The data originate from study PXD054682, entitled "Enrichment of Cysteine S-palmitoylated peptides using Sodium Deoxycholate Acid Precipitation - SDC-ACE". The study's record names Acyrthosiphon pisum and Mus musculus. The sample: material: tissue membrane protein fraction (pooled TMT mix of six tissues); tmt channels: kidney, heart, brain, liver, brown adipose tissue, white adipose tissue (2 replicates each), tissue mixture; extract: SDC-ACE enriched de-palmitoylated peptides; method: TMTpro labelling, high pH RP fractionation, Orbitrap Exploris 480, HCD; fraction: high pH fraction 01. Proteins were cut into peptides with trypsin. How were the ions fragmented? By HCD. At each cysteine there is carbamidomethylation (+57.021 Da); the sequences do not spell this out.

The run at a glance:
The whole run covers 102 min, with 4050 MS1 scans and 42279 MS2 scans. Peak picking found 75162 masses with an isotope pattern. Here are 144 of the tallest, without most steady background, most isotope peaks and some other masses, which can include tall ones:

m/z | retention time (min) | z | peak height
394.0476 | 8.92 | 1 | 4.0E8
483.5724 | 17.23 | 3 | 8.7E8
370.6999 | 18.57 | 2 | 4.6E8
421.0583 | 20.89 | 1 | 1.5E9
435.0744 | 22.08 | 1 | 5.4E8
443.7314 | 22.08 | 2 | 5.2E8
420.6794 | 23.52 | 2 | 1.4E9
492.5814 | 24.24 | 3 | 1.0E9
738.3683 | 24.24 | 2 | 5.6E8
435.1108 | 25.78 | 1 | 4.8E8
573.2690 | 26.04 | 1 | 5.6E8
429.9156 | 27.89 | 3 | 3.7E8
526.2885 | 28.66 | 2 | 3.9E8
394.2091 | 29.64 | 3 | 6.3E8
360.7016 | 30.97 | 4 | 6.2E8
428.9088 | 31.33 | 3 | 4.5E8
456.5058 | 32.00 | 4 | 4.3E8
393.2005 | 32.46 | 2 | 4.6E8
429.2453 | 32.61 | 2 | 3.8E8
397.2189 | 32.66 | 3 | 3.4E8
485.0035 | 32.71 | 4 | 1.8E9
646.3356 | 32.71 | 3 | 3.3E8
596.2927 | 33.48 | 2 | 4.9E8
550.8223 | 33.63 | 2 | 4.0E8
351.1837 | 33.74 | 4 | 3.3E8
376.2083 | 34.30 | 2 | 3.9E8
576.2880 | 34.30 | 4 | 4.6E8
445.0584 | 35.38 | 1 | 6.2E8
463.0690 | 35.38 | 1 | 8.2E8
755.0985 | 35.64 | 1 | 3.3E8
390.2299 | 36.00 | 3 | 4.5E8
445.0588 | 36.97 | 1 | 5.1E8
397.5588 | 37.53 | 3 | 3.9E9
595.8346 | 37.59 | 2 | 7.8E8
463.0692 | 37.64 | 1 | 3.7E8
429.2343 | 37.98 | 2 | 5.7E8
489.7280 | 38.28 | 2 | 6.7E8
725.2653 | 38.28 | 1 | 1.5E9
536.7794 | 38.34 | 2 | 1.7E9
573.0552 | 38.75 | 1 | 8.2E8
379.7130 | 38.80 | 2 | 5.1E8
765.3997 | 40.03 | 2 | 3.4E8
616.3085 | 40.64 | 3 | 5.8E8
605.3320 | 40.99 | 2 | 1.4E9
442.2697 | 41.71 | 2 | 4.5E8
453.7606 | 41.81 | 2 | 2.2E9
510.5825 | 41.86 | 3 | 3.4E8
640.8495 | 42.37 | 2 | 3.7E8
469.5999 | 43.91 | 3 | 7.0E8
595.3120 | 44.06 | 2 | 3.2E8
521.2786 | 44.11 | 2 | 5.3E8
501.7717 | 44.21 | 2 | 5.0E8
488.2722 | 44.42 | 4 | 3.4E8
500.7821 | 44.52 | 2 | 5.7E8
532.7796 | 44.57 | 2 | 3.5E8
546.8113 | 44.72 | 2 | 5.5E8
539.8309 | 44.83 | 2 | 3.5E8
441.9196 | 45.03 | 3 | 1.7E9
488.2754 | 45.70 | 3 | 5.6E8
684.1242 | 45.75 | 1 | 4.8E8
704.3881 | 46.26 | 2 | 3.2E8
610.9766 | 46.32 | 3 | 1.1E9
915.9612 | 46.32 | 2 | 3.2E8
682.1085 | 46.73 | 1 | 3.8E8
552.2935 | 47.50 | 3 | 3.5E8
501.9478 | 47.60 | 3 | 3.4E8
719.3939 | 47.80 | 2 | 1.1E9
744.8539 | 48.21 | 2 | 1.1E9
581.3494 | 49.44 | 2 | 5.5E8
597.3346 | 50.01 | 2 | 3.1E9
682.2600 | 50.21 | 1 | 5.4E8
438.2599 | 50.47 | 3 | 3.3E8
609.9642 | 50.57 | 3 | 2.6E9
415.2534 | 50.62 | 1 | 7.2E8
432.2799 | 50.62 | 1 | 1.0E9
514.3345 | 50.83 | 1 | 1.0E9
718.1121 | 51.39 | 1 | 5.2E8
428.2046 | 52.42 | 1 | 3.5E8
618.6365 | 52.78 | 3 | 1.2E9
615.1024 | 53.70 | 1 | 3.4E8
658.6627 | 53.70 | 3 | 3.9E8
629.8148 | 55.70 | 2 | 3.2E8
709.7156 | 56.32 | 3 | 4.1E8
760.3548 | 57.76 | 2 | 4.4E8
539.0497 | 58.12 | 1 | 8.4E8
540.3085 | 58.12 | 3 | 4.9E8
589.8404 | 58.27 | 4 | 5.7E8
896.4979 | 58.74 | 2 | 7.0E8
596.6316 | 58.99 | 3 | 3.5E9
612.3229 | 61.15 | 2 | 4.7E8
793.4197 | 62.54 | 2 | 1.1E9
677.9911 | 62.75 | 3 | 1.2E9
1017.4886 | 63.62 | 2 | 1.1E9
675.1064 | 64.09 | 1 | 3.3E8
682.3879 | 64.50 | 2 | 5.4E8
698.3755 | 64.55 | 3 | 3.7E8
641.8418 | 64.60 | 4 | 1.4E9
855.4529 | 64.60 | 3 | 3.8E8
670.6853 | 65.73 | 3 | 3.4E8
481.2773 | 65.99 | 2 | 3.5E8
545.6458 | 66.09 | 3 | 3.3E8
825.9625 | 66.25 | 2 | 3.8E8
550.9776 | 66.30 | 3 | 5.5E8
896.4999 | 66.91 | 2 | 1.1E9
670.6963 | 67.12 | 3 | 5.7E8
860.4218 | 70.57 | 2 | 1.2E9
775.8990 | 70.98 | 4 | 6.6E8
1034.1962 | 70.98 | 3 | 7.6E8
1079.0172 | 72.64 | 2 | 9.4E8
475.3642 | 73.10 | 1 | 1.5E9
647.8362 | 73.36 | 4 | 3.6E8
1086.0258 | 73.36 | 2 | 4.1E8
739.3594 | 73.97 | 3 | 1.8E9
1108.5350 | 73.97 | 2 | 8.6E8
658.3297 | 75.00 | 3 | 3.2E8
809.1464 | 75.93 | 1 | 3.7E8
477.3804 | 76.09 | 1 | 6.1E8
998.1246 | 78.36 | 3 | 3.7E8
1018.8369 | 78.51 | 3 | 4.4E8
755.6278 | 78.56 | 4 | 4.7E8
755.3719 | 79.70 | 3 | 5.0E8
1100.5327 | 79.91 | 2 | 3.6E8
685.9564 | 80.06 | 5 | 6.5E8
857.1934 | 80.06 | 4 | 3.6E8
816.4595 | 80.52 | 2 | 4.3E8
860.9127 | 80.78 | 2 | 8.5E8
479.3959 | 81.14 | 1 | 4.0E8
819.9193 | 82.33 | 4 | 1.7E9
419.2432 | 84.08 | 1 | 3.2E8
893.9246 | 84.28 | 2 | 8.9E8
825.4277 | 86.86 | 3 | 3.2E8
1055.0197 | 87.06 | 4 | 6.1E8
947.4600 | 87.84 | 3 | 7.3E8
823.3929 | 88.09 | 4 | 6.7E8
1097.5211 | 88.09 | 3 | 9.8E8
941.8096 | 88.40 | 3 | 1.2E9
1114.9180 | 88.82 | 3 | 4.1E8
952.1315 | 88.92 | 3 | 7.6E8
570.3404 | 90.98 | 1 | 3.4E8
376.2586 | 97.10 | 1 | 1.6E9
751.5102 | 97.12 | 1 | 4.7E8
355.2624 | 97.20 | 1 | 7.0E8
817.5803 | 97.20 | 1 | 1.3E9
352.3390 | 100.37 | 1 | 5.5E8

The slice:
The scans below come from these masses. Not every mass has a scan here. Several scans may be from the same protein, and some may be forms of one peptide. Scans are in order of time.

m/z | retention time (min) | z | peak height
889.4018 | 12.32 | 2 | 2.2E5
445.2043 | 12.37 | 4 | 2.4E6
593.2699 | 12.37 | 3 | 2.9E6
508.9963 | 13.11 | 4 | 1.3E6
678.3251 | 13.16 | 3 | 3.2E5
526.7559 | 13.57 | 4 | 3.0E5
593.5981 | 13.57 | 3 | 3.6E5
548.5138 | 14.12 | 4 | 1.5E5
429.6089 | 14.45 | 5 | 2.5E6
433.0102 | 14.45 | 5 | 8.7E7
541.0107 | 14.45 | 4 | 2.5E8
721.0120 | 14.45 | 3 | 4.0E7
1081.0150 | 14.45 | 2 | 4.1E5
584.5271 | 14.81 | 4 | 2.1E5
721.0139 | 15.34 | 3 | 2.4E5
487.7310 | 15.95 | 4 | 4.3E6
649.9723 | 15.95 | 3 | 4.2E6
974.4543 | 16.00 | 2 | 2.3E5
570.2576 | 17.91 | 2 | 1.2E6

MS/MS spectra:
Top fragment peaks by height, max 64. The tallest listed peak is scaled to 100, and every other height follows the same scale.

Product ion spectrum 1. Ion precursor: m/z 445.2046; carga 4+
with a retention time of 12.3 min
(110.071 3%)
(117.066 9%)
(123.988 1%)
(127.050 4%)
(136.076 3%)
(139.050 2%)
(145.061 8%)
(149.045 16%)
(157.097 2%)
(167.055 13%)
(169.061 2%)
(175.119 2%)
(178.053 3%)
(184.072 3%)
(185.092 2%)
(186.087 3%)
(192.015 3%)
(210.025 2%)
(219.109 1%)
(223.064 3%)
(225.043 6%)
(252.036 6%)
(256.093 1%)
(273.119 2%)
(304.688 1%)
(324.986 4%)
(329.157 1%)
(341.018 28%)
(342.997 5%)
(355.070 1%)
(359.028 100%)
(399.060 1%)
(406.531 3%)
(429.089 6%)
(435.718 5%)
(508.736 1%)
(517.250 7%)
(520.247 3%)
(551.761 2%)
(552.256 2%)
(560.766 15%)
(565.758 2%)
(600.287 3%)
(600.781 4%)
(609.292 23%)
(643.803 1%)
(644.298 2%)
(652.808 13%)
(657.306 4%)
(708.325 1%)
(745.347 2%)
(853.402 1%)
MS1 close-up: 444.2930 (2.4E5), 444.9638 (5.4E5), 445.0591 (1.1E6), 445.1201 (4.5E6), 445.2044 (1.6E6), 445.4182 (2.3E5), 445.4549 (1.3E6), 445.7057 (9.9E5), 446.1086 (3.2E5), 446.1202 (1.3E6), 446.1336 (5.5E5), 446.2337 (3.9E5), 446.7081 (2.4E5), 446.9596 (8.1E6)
Top hit: GSGSGQSPSYGRHGSGSGR, probability 0.99
Protein: Hornerin (HRNR, Q86YZ3, Homo sapiens), a common contaminant
Annotated peaks: 175.119 is y1, 520.247 is y6, 657.306 is y7, 329.157 is y7(2+), 435.718 is y9(2+), 517.250 is y10(2+), 560.766 is y11(2+), 609.292 is y12(2+), 406.531 is y12(3+), 652.808 is y13(2+), 745.347 is y15(2+), 145.061 is b2, 853.402 is y9-17, 508.736 is y10-17(2+), 551.761 is y11-18(2+), 600.287 is y12-18(2+), 600.781 is y12-17(2+), 643.803 is y13-18(2+), 644.298 is y13-17(2+), 708.325 is y14-17(2+), 127.050 is b2-18, 184.072 is b3-18, 117.066 is a2, 273.119 is SGQ internal, 110.071 is imm(H), 136.076 is imm(Y)

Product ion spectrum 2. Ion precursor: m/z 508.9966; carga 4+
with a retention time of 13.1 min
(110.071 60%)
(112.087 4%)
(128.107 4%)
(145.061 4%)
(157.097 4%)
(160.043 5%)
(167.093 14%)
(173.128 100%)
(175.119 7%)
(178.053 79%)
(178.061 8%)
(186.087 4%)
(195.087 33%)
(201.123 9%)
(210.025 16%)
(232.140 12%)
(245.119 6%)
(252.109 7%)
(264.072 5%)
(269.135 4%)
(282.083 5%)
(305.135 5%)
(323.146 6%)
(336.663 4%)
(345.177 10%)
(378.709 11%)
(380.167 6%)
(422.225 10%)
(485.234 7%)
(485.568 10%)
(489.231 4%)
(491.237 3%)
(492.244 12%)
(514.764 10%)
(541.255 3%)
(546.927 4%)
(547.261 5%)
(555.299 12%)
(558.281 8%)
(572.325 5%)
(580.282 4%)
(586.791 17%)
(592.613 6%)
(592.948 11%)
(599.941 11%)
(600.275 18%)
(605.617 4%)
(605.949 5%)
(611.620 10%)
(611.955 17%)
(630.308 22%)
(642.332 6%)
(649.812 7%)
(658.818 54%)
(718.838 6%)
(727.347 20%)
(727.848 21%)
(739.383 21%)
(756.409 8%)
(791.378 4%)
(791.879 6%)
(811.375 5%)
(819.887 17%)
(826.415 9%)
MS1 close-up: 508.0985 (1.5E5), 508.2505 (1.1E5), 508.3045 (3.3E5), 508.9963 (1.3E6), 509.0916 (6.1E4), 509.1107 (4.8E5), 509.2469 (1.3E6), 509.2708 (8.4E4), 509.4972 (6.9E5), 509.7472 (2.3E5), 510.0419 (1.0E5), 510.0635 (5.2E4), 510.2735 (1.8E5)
Top hit: SLGHGQHGSGSGQSPSPSRGR, probability 0.99
Protein: Hornerin (HRNR, Q86YZ3, Homo sapiens), a common contaminant
Annotated peaks: 175.119 is y1, 232.140 is y2, 572.325 is y5, 756.409 is y7, 378.709 is y7(2+), 422.225 is y8(2+), 514.764 is y10(2+), 558.281 is y11(2+), 586.791 is y12(2+), 630.308 is y13(2+), 658.818 is y14(2+), 727.347 is y15(2+), 485.234 is y15(3+), 791.378 is y16(2+), 819.887 is y17(2+), 546.927 is y17(3+), 592.613 is y18(3+), 611.620 is y19(3+), 201.123 is b2, 580.282 is b6, 555.299 is y5-17, 642.332 is y6-17, 739.383 is y7-17, 826.415 is y8-17, 649.812 is y14-18(2+), 718.838 is y15-17(2+), 811.375 is y17-17(2+), 173.128 is a2, 145.061 is GS internal, 167.093 is GH-28 internal, 186.087 is GQ internal, 195.087 is GH internal, 252.109 is GHG internal, 323.146 is HGQ internal, 380.167 is GHGQ internal, 110.071 is imm(H), 112.087 is imm(R-17), 485.568 is y15(3+) isotope, 547.261 is y17(3+) isotope, 592.948 is y18(3+) isotope, 611.955 is y19(3+) isotope, 727.848 is y15(2+) isotope, 791.879 is y16(2+) isotope

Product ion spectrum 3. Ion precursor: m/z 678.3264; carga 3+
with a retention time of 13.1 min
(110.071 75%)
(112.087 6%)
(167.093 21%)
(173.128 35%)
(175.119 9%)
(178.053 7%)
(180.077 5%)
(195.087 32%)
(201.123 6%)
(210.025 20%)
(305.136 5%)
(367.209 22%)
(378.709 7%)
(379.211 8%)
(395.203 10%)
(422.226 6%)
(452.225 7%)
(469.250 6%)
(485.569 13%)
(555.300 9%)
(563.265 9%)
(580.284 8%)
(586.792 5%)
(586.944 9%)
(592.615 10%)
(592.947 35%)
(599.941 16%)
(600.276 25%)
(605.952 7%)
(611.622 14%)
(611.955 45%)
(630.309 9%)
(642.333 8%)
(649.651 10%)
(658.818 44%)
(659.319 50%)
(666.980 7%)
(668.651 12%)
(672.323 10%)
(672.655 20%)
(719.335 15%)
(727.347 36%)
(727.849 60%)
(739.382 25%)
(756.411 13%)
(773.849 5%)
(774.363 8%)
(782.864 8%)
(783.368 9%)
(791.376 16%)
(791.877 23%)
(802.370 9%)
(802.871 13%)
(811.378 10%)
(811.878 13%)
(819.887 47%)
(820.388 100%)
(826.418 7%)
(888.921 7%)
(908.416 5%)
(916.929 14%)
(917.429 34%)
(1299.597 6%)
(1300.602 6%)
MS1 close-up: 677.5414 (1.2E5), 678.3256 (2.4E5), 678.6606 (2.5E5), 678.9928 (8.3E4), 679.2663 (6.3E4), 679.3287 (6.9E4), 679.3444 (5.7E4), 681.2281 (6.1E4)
The same neutral mass as scan 2, in a different charge state and at about the same time. Recurring here: scan 2's y12(2+), y13(2+), y14(2+), y15(2+), y16(2+), y17(2+), y18(3+) and y19(3+).
Top hit: SLGHGQHGSGSGQSPSPSRGR, probability 0.99
Protein: Hornerin (HRNR, Q86YZ3, Homo sapiens), a common contaminant
Annotated peaks: 175.119 is y1, 756.411 is y7, 378.709 is y7(2+), 422.226 is y8(2+), 586.792 is y12(2+), 630.309 is y13(2+), 658.818 is y14(2+), 727.347 is y15(2+), 791.376 is y16(2+), 819.887 is y17(2+), 592.615 is y18(3+), 916.929 is y19(2+), 611.622 is y19(3+), 201.123 is b2, 395.203 is b4, 452.225 is b5, 580.284 is b6, 774.363 is b8, 555.300 is y5-17, 642.333 is y6-17, 739.382 is y7-17, 826.418 is y8-17, 1299.597 is y14-17, 782.864 is y16-17(2+), 811.378 is y17-17(2+), 908.416 is y19-17(2+), 173.128 is a2, 367.209 is a4, 672.323 is parent-18(3+), 672.655 is parent-17(3+), 167.093 is GH-28 internal, 195.087 is GH internal, 110.071 is imm(H), 112.087 is imm(R-17), 659.319 is y14(2+) isotope, 727.849 is y15(2+) isotope, 783.368 is y16-17(2+) isotope, 791.877 is y16(2+) isotope, 811.878 is y17-17(2+) isotope, 1300.602 is y14-17 isotope

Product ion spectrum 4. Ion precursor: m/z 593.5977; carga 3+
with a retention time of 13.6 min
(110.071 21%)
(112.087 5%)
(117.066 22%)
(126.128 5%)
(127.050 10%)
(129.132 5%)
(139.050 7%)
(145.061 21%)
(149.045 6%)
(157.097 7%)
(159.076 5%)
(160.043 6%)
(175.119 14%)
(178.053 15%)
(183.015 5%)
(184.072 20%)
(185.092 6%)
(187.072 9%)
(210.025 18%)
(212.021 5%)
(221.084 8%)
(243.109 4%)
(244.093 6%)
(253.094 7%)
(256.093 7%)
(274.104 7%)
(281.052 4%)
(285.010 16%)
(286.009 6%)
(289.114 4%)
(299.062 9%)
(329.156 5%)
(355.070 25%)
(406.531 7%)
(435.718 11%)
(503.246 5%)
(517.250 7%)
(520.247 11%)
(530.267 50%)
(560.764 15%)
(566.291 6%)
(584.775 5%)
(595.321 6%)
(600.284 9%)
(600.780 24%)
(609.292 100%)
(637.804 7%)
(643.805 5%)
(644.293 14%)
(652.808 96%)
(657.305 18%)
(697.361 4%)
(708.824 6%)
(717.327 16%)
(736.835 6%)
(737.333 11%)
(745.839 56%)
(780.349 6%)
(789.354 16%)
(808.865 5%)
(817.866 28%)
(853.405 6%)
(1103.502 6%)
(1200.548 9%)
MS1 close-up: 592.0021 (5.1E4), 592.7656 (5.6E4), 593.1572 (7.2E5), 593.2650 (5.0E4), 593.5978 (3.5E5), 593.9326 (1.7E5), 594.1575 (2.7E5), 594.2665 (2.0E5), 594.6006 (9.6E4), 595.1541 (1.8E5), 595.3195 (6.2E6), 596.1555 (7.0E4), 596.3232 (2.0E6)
Compared with scan 1, the neutral mass is about 0.98 Da heavier. Recurring here: scan 1's y6, y7, y7(2+), y9(2+), y10(2+), y11(2+), y12(2+) and y13(2+). Shifted by that mass, divided by the ion's charge: scan 1's y15(2+) to 745.839.
Top hit: GSGSGQ(+0.98)SPSYGRHGSGSGR, probability 0.99
Protein: Hornerin (HRNR, Q86YZ3, Homo sapiens), a common contaminant
Annotated peaks: 175.119 is y1, 520.247 is y6, 657.305 is y7, 329.156 is y7(2+), 435.718 is y9(2+), 517.250 is y10(2+), 560.764 is y11(2+), 609.292 is y12(2+), 652.808 is y13(2+), 717.327 is y14(2+), 745.839 is y15(2+), 789.354 is y16(2+), 817.866 is y17(2+), 145.061 is b2, 289.114 is b4, 853.405 is y9-17, 1103.502 is y11-17, 1200.548 is y12-17, 600.284 is y12-18(2+), 600.780 is y12-17(2+), 643.805 is y13-18(2+), 644.293 is y13-17(2+), 736.835 is y15-18(2+), 737.333 is y15-17(2+), 780.349 is y16-18(2+), 808.865 is y17-18(2+), 127.050 is b2-18, 184.072 is b3-18, 117.066 is a2, 157.097 is SP-28 internal, 159.076 is GQ(+0.98)-28 internal, 185.092 is SP internal, 187.072 is GQ(+0.98) internal, 256.093 is SGQ(+0.98)-18 internal, 274.104 is SGQ(+0.98) internal, 110.071 is imm(H), 112.087 is imm(R-17)

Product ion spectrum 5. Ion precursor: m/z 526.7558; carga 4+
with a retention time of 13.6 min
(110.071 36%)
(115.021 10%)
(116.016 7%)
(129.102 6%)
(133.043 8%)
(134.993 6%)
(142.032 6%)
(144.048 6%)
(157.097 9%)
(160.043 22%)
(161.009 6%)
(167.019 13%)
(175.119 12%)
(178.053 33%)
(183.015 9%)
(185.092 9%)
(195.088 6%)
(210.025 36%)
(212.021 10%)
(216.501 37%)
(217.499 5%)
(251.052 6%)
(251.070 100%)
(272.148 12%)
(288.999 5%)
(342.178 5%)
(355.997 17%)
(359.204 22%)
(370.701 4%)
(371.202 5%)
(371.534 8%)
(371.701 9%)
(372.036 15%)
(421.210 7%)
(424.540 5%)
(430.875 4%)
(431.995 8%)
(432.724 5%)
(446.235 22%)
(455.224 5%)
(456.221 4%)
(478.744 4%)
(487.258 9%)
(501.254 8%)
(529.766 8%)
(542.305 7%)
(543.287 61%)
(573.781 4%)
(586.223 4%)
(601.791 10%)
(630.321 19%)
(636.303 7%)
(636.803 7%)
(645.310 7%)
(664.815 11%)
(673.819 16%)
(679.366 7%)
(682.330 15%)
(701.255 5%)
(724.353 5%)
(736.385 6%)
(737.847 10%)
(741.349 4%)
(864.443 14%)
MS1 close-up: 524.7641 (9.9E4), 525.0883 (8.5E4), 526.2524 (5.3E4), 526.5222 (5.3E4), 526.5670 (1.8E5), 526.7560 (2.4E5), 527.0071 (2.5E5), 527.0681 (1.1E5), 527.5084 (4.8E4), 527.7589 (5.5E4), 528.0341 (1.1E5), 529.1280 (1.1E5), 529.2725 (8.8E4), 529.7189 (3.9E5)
Top hit: RQSLGHGQHGSGSGQSPSPSR, probability 0.99
Protein: Hornerin (HRNR, Q86YZ3, Homo sapiens), a common contaminant
Annotated peaks: 175.119 is y1, 359.204 is y3, 446.235 is y4, 543.287 is y5, 272.148 is y5(2+), 630.321 is y6, 542.305 is b5, 679.366 is b6, 736.385 is b7, 864.443 is b8, 432.724 is b8(2+), 501.254 is b9(2+), 529.766 is b10(2+), 601.791 is b12(2+), 645.310 is b13(2+), 673.819 is b14(2+), 737.847 is b15(2+), 342.178 is y3-17, 741.349 is y7-17, 636.303 is b13-18(2+), 664.815 is b14-18(2+), 110.071 is imm(H), 636.803 is b13-18(2+) isotope

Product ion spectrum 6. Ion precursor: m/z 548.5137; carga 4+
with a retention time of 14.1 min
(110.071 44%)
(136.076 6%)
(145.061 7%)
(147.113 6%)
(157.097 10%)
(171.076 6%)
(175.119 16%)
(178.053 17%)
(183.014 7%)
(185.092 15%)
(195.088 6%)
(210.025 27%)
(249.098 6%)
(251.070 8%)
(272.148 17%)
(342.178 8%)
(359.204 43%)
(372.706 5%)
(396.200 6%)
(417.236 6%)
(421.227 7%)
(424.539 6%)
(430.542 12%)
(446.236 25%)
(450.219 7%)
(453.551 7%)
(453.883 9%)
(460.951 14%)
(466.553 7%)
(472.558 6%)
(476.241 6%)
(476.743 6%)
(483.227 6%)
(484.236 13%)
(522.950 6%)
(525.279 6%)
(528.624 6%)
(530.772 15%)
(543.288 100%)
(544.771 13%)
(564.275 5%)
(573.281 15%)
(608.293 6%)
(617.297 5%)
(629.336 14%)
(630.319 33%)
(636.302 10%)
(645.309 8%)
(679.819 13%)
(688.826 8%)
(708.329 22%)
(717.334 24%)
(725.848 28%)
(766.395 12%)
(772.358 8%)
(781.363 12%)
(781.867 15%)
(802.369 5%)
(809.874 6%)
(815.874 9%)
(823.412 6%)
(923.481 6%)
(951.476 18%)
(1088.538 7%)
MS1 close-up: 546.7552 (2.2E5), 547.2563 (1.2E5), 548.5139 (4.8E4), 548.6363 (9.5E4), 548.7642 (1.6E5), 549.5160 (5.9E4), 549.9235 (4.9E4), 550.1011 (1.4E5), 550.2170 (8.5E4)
Relative to scan 5, the neutral mass is about 87.03 Da heavier. Shared peaks include that scan's y1, y3, y4, y5, y5(2+) and y6. Moved by the same mass, divided by the ion's charge: scan 5's b5 to 629.336 (b6 here), b6 to 766.395 (b7 here), b7 to 823.412 (b8 here), b8 to 951.476 (b9 here), b8(2+) to 476.241 (b9(2+) here).
Top hit: SRQSLGHGQHGSGSGQSPSPSR, probability 0.99
Protein: Hornerin (HRNR, Q86YZ3, Homo sapiens), a common contaminant
Annotated peaks: 175.119 is y1, 359.204 is y3, 446.236 is y4, 543.288 is y5, 272.148 is y5(2+), 630.319 is y6, 629.336 is b6, 766.395 is b7, 823.412 is b8, 951.476 is b9, 476.241 is b9(2+), 1088.538 is b10, 544.771 is b10(2+), 573.281 is b11(2+), 645.309 is b13(2+), 430.542 is b13(3+), 688.826 is b14(2+), 717.334 is b15(2+), 781.363 is b16(2+), 342.178 is y3-17, 525.279 is y5-18, 564.275 is b11-18(2+), 636.302 is b13-18(2+), 679.819 is b14-18(2+), 708.329 is b15-18(2+), 772.358 is b16-18(2+), 815.874 is b17-18(2+), 923.481 is a9, 145.061 is GS internal, 157.097 is SP-28 internal, 185.092 is SP internal, 195.088 is GH internal, 110.071 is imm(H), 476.743 is b9(2+) isotope, 781.867 is b16(2+) isotope

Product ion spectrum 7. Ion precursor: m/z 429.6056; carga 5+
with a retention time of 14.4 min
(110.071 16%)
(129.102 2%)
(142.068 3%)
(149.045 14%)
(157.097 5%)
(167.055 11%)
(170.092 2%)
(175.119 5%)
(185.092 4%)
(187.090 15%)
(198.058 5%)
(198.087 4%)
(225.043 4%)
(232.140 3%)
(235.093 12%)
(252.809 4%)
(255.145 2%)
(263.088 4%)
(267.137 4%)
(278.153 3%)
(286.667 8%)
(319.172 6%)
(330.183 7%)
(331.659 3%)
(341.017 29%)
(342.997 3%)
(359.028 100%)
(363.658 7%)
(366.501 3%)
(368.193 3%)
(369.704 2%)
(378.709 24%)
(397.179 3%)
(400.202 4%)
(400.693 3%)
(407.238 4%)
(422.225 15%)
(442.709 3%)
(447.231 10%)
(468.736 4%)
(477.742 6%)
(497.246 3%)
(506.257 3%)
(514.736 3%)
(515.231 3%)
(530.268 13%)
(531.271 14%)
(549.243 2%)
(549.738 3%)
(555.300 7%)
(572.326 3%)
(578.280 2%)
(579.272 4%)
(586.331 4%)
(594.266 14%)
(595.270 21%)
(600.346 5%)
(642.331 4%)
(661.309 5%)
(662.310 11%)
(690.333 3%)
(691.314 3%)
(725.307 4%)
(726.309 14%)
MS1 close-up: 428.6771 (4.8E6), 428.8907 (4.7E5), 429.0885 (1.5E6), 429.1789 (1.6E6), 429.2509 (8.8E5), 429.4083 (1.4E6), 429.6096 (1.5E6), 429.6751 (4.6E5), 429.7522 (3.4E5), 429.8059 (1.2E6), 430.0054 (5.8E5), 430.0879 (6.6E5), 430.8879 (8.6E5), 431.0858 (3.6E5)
Compared with scan 3, the neutral mass is about 111.03 Da heavier. Recurring here: that scan's y1, y7(2+) and y8(2+). Shifted by that mass: that scan's b6 to 691.314 (b7 here).
Top hit: (-17.03)-QSLGHGQHGSGSGQSPSPSRGR, probability 0.90
Protein: Hornerin (HRNR, Q86YZ3, Homo sapiens), a common contaminant
Annotated peaks: 175.119 is y1, 232.140 is y2, 572.326 is y5, 286.667 is y5(2+), 330.183 is y6(2+), 378.709 is y7(2+), 252.809 is y7(3+), 422.225 is y8(2+), 691.314 is b7, 515.231 is b11(2+), 555.300 is y5-17, 278.153 is y5-17(2+), 642.331 is y6-17, 369.704 is y7-18(2+), 477.742 is y9-17(2+), 506.257 is y10-17(2+), 578.280 is y12-17(2+), 549.738 is b12-18(2+), 110.071 is imm(H)
Likely interfering peptide: MMM(+15.99)QSGR [z=2] - 263.088 is b2, 319.172 is y3, 447.231 is y4, 594.266 is y5, 725.307 is y6

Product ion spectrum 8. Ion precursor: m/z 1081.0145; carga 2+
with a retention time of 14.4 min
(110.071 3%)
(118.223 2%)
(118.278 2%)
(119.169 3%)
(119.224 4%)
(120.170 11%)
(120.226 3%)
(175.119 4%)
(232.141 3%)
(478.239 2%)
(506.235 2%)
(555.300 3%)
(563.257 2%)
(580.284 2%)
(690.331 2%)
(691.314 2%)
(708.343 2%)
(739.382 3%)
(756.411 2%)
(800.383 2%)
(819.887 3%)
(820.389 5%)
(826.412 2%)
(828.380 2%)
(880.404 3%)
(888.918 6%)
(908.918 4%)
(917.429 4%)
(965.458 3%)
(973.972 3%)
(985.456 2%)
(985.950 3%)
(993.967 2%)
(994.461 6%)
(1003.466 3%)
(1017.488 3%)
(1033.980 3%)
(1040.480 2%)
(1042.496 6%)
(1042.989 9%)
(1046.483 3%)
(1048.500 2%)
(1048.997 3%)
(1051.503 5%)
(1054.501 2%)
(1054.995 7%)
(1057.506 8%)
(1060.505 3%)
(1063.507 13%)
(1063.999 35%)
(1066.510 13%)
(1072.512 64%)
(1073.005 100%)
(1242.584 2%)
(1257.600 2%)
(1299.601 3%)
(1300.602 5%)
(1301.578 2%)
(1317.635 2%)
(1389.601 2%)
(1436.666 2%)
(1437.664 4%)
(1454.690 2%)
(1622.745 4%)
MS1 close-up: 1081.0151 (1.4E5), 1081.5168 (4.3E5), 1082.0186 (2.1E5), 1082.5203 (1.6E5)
Against scan 7, the neutral mass is about 17.02 Da heavier. Shared peaks include scan 7's y1 and y2. Moved by the same mass: scan 7's b7 to 708.343.
Top hit: QSLGHGQHGSGSGQSPSPSRGR, probability 0.90
Protein: Hornerin (HRNR, Q86YZ3, Homo sapiens), a common contaminant
Annotated peaks: 175.119 is y1, 232.141 is y2, 756.411 is y7, 819.887 is y17(2+), 580.284 is b6, 708.343 is b7, 1046.483 is b11, 965.458 is b20(2+), 993.967 is b21(2+), 555.300 is y5-17, 739.382 is y7-17, 826.412 is y8-17, 1242.584 is y13-17, 1299.601 is y14-17, 1436.666 is y15-17, 506.235 is b5-17, 563.257 is b6-17, 690.331 is b7-18, 691.314 is b7-17, 828.380 is b8-17, 985.456 is b21-17(2+), 1072.512 is parent-17(2+), 110.071 is imm(H), 820.389 is y17(2+) isotope, 985.950 is b21-17(2+) isotope, 1073.005 is parent-17(2+) isotope, 1300.602 is y14-17 isotope, 1437.664 is y15-17 isotope

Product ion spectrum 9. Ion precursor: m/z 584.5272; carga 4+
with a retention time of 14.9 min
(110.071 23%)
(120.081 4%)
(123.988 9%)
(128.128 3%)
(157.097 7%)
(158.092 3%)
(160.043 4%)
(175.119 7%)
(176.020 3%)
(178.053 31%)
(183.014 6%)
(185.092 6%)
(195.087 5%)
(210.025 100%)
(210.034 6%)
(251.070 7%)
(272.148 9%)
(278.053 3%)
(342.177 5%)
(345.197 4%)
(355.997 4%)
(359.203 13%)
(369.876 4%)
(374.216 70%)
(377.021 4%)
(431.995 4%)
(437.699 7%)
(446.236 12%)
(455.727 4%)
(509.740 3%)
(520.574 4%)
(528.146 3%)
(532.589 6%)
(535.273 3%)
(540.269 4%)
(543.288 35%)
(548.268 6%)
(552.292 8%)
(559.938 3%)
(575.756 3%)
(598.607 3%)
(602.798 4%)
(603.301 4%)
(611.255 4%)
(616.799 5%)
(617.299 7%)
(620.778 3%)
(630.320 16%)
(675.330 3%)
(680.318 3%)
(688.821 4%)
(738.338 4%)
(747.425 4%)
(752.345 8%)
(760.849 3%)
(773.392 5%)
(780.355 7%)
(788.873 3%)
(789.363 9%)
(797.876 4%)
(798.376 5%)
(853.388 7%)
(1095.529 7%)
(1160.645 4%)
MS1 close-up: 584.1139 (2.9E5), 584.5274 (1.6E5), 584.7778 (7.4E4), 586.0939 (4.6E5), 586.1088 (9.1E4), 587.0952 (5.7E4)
Against scan 6, the neutral mass is about 144.05 Da heavier. Shared peaks include scan 6's y1, y3, y4, y5, y5(2+) and y6. Shifted by that mass, divided by the ion's charge: that scan's b6 to 773.392 (b8 here), b9 to 1095.529 (b11 here), b9(2+) to 548.268 (b11(2+) here), b10(2+) to 616.799 (b12(2+) here), b14(2+) to 760.849 (b16(2+) here).
Top hit: SGSRQSLGHGQHGSGSGQSPSPSR, probability 0.99
Protein: Hornerin (HRNR, Q86YZ3, Homo sapiens), a common contaminant
Annotated peaks: 175.119 is y1, 359.203 is y3, 446.236 is y4, 543.288 is y5, 272.148 is y5(2+), 630.320 is y6, 773.392 is b8, 455.727 is b9(2+), 1095.529 is b11, 548.268 is b11(2+), 616.799 is b12(2+), 688.821 is b14(2+), 760.849 is b16(2+), 789.363 is b17(2+), 853.388 is b18(2+), 158.092 is y1-17, 342.177 is y3-17, 798.376 is y8-17, 680.318 is b14-17(2+), 752.345 is b16-17(2+), 780.355 is b17-18(2+), 110.071 is imm(H), 617.299 is b12(2+) isotope

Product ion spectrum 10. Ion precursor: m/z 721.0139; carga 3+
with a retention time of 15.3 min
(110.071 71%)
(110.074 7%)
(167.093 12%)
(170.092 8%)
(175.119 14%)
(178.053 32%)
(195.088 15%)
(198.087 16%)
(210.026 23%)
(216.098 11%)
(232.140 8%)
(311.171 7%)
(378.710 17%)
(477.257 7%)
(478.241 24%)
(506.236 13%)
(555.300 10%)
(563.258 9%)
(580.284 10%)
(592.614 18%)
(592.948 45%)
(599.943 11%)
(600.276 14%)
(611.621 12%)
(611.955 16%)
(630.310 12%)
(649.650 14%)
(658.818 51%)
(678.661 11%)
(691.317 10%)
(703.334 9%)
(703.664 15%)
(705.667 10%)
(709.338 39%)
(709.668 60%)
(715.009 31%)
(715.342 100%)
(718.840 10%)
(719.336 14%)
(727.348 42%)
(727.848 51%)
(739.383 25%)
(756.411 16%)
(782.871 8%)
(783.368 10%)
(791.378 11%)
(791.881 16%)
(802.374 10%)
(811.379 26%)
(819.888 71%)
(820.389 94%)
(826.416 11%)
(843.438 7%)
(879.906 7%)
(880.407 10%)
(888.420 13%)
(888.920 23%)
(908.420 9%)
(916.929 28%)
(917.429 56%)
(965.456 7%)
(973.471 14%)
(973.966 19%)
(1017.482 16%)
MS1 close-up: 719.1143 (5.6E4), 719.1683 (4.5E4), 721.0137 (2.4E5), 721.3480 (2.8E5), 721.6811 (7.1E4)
The same neutral mass as scan 8, at another charge. The peaks in common include that scan's b6, b20(2+), y1, y2, y7 and y17(2+).
Top hit: QSLGHGQHGSGSGQSPSPSRGR, probability 0.99
Protein: Hornerin (HRNR, Q86YZ3, Homo sapiens), a common contaminant
Annotated peaks: 175.119 is y1, 232.140 is y2, 756.411 is y7, 378.710 is y7(2+), 843.438 is y8, 630.310 is y13(2+), 658.818 is y14(2+), 727.348 is y15(2+), 791.378 is y16(2+), 819.888 is y17(2+), 888.420 is y18(2+), 916.929 is y19(2+), 611.621 is y19(3+), 973.471 is y20(2+), 216.098 is b2, 580.284 is b6, 965.456 is b20(2+), 555.300 is y5-17, 739.383 is y7-17, 826.416 is y8-17, 718.840 is y15-17(2+), 782.871 is y16-17(2+), 811.379 is y17-17(2+), 879.906 is y18-17(2+), 908.420 is y19-17(2+), 198.087 is b2-18, 311.171 is b3-18, 506.236 is b5-17, 563.258 is b6-17, 691.317 is b7-17, 715.009 is parent-18(3+), 715.342 is parent-17(3+), 167.093 is GH-28 internal, 195.088 is GH internal, 110.071 is imm(H), 611.955 is y19(3+) isotope, 719.336 is y15-17(2+) isotope, 727.848 is y15(2+) isotope, 783.368 is y16-17(2+) isotope, 791.881 is y16(2+) isotope, 820.389 is y17(2+) isotope, 880.407 is y18-17(2+) isotope, 888.920 is y18(2+) isotope, 917.429 is y19(2+) isotope, 973.966 is y20(2+) isotope

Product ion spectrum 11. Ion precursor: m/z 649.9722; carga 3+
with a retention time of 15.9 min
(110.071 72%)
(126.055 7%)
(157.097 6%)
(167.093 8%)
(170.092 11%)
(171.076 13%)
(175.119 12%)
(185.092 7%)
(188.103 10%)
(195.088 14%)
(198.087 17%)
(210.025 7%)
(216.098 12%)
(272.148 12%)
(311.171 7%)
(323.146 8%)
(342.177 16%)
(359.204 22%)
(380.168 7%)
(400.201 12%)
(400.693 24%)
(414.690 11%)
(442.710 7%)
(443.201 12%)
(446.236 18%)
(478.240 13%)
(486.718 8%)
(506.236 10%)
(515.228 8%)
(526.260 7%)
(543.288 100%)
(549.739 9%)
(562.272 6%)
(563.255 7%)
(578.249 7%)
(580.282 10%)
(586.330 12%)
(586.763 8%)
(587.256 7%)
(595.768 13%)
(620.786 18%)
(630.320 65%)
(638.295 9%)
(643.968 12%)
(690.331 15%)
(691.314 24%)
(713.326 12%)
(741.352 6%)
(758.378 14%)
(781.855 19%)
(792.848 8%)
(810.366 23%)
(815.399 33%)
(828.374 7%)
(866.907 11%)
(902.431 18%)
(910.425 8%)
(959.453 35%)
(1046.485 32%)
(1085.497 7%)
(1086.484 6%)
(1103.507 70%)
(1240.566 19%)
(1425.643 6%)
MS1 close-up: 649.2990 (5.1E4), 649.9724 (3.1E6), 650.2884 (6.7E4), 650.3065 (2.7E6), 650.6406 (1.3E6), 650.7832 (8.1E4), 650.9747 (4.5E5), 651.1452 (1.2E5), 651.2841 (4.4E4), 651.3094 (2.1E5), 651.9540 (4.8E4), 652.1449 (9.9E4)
Against scan 5, the neutral mass is about 156.10 Da lighter. Recurring here: that scan's y1, y3, y4, y5, y5(2+) and y6. Shifted by that mass, divided by the ion's charge: that scan's b7 to 580.282 (b6 here), b14(2+) to 595.768 (b13(2+) here).
Top hit: QSLGHGQHGSGSGQSPSPSR, probability 0.99
Protein: Hornerin (HRNR, Q86YZ3, Homo sapiens), a common contaminant
Annotated peaks: 175.119 is y1, 359.204 is y3, 446.236 is y4, 543.288 is y5, 272.148 is y5(2+), 630.320 is y6, 758.378 is y7, 815.399 is y8, 959.453 is y10, 1103.507 is y12, 1240.566 is y13, 620.786 is y13(2+), 1425.643 is y15, 713.326 is y15(2+), 781.855 is y16(2+), 810.366 is y17(2+), 866.907 is y18(2+), 910.425 is y19(2+), 216.098 is b2, 580.282 is b6, 595.768 is b13(2+), 342.177 is y3-17, 526.260 is y5-17, 741.352 is y7-17, 1085.497 is y12-18, 1086.484 is y12-17, 198.087 is b2-18, 311.171 is b3-18, 506.236 is b5-17, 562.272 is b6-18, 563.255 is b6-17, 690.331 is b7-18, 691.314 is b7-17, 828.374 is b8-17, 414.690 is b8-17(2+), 442.710 is b9-18(2+), 443.201 is b9-17(2+), 486.718 is b10-17(2+), 515.228 is b11-17(2+), 586.763 is b13-18(2+), 587.256 is b13-17(2+), 188.103 is a2, 643.968 is parent-18(3+), 157.097 is SP-28 internal, 167.093 is GH-28 internal, 185.092 is SP internal, 195.088 is GH internal, 323.146 is HGQ internal, 380.168 is GHGQ internal, 110.071 is imm(H)

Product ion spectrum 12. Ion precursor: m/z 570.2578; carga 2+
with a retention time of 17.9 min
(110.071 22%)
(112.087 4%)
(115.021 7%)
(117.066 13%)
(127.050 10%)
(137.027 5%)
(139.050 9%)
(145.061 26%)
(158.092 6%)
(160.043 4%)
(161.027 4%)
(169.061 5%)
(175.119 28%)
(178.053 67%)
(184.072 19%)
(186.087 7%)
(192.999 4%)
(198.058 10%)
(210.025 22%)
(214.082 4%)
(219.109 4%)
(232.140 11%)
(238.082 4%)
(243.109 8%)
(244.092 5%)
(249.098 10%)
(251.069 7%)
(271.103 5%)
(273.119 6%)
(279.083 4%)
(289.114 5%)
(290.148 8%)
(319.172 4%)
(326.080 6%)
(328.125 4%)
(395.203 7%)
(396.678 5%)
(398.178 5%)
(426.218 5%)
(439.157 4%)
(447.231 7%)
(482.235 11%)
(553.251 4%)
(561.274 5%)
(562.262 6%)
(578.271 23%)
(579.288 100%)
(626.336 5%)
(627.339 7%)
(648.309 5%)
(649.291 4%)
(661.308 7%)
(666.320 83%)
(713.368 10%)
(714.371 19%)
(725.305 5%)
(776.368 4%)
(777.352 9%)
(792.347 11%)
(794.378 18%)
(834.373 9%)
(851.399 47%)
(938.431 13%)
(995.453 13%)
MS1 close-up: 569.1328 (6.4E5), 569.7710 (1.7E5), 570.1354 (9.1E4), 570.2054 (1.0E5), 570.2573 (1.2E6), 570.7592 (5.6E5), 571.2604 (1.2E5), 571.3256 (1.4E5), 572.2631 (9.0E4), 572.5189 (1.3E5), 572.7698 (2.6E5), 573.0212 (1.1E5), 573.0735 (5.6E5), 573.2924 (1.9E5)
Relative to scan 4, this peptide measures about 639.27 Da lighter. Recurring here: that scan's b2, b4 and y1.
Top hit: GSGSGQSPSYGR, probability 0.99
Protein: Hornerin (HRNR, Q86YZ3, Homo sapiens), a common contaminant
Annotated peaks: 175.119 is y1, 232.140 is y2, 395.203 is y3, 482.235 is y4, 579.288 is y5, 666.320 is y6, 794.378 is y7, 851.399 is y8, 938.431 is y9, 995.453 is y10, 145.061 is b2, 289.114 is b4, 158.092 is y1-17, 561.274 is y5-18, 562.262 is y5-17, 648.309 is y6-18, 649.291 is y6-17, 776.368 is y7-18, 777.352 is y7-17, 834.373 is y8-17, 127.050 is b2-18, 184.072 is b3-18, 271.103 is b4-18, 328.125 is b5-18, 117.066 is a2, 186.087 is GQ internal, 273.119 is SGQ internal, 112.087 is imm(R-17)

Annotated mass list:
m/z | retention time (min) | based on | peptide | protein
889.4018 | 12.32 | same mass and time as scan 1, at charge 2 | GSGSGQSPSYGRHGSGSGR | HRNR of Homo sapiens, a contaminant
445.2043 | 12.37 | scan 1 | GSGSGQSPSYGRHGSGSGR | HRNR of Homo sapiens, a contaminant
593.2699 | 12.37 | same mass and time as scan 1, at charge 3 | GSGSGQSPSYGRHGSGSGR | HRNR of Homo sapiens, a contaminant
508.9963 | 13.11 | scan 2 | SLGHGQHGSGSGQSPSPSRGR | HRNR of Homo sapiens, a contaminant
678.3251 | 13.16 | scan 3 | SLGHGQHGSGSGQSPSPSRGR | HRNR of Homo sapiens, a contaminant
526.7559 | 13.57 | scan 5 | RQSLGHGQHGSGSGQSPSPSR | HRNR of Homo sapiens, a contaminant
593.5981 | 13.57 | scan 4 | GSGSGQ(+0.98)SPSYGRHGSGSGR | HRNR of Homo sapiens, a contaminant
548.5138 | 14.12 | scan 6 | SRQSLGHGQHGSGSGQSPSPSR | HRNR of Homo sapiens, a contaminant
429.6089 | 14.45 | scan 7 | (-17.03)-QSLGHGQHGSGSGQSPSPSRGR | HRNR of Homo sapiens, a contaminant
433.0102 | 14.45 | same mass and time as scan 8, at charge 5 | QSLGHGQHGSGSGQSPSPSRGR | HRNR of Homo sapiens, a contaminant
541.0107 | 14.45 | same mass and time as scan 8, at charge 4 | QSLGHGQHGSGSGQSPSPSRGR | HRNR of Homo sapiens, a contaminant
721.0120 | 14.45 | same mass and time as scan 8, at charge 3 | QSLGHGQHGSGSGQSPSPSRGR | HRNR of Homo sapiens, a contaminant
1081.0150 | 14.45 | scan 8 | QSLGHGQHGSGSGQSPSPSRGR | HRNR of Homo sapiens, a contaminant
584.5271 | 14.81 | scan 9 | SGSRQSLGHGQHGSGSGQSPSPSR | HRNR of Homo sapiens, a contaminant
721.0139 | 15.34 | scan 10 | QSLGHGQHGSGSGQSPSPSRGR | HRNR of Homo sapiens, a contaminant
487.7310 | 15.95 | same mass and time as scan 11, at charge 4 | QSLGHGQHGSGSGQSPSPSR | HRNR of Homo sapiens, a contaminant
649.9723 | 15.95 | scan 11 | QSLGHGQHGSGSGQSPSPSR | HRNR of Homo sapiens, a contaminant
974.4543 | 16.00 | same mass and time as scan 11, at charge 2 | QSLGHGQHGSGSGQSPSPSR | HRNR of Homo sapiens, a contaminant
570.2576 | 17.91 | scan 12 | GSGSGQSPSYGR | HRNR of Homo sapiens, a contaminant

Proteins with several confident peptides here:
- Scans 1, 2, 3, 4, 5, 6, 7, 8, 9, 10, 11 and 12: 8 peptides of Hornerin (HRNR, Q86YZ3, Homo sapiens), a common contaminant. These scans cover residues 897-915 and 988-1013 of its 2850 residues.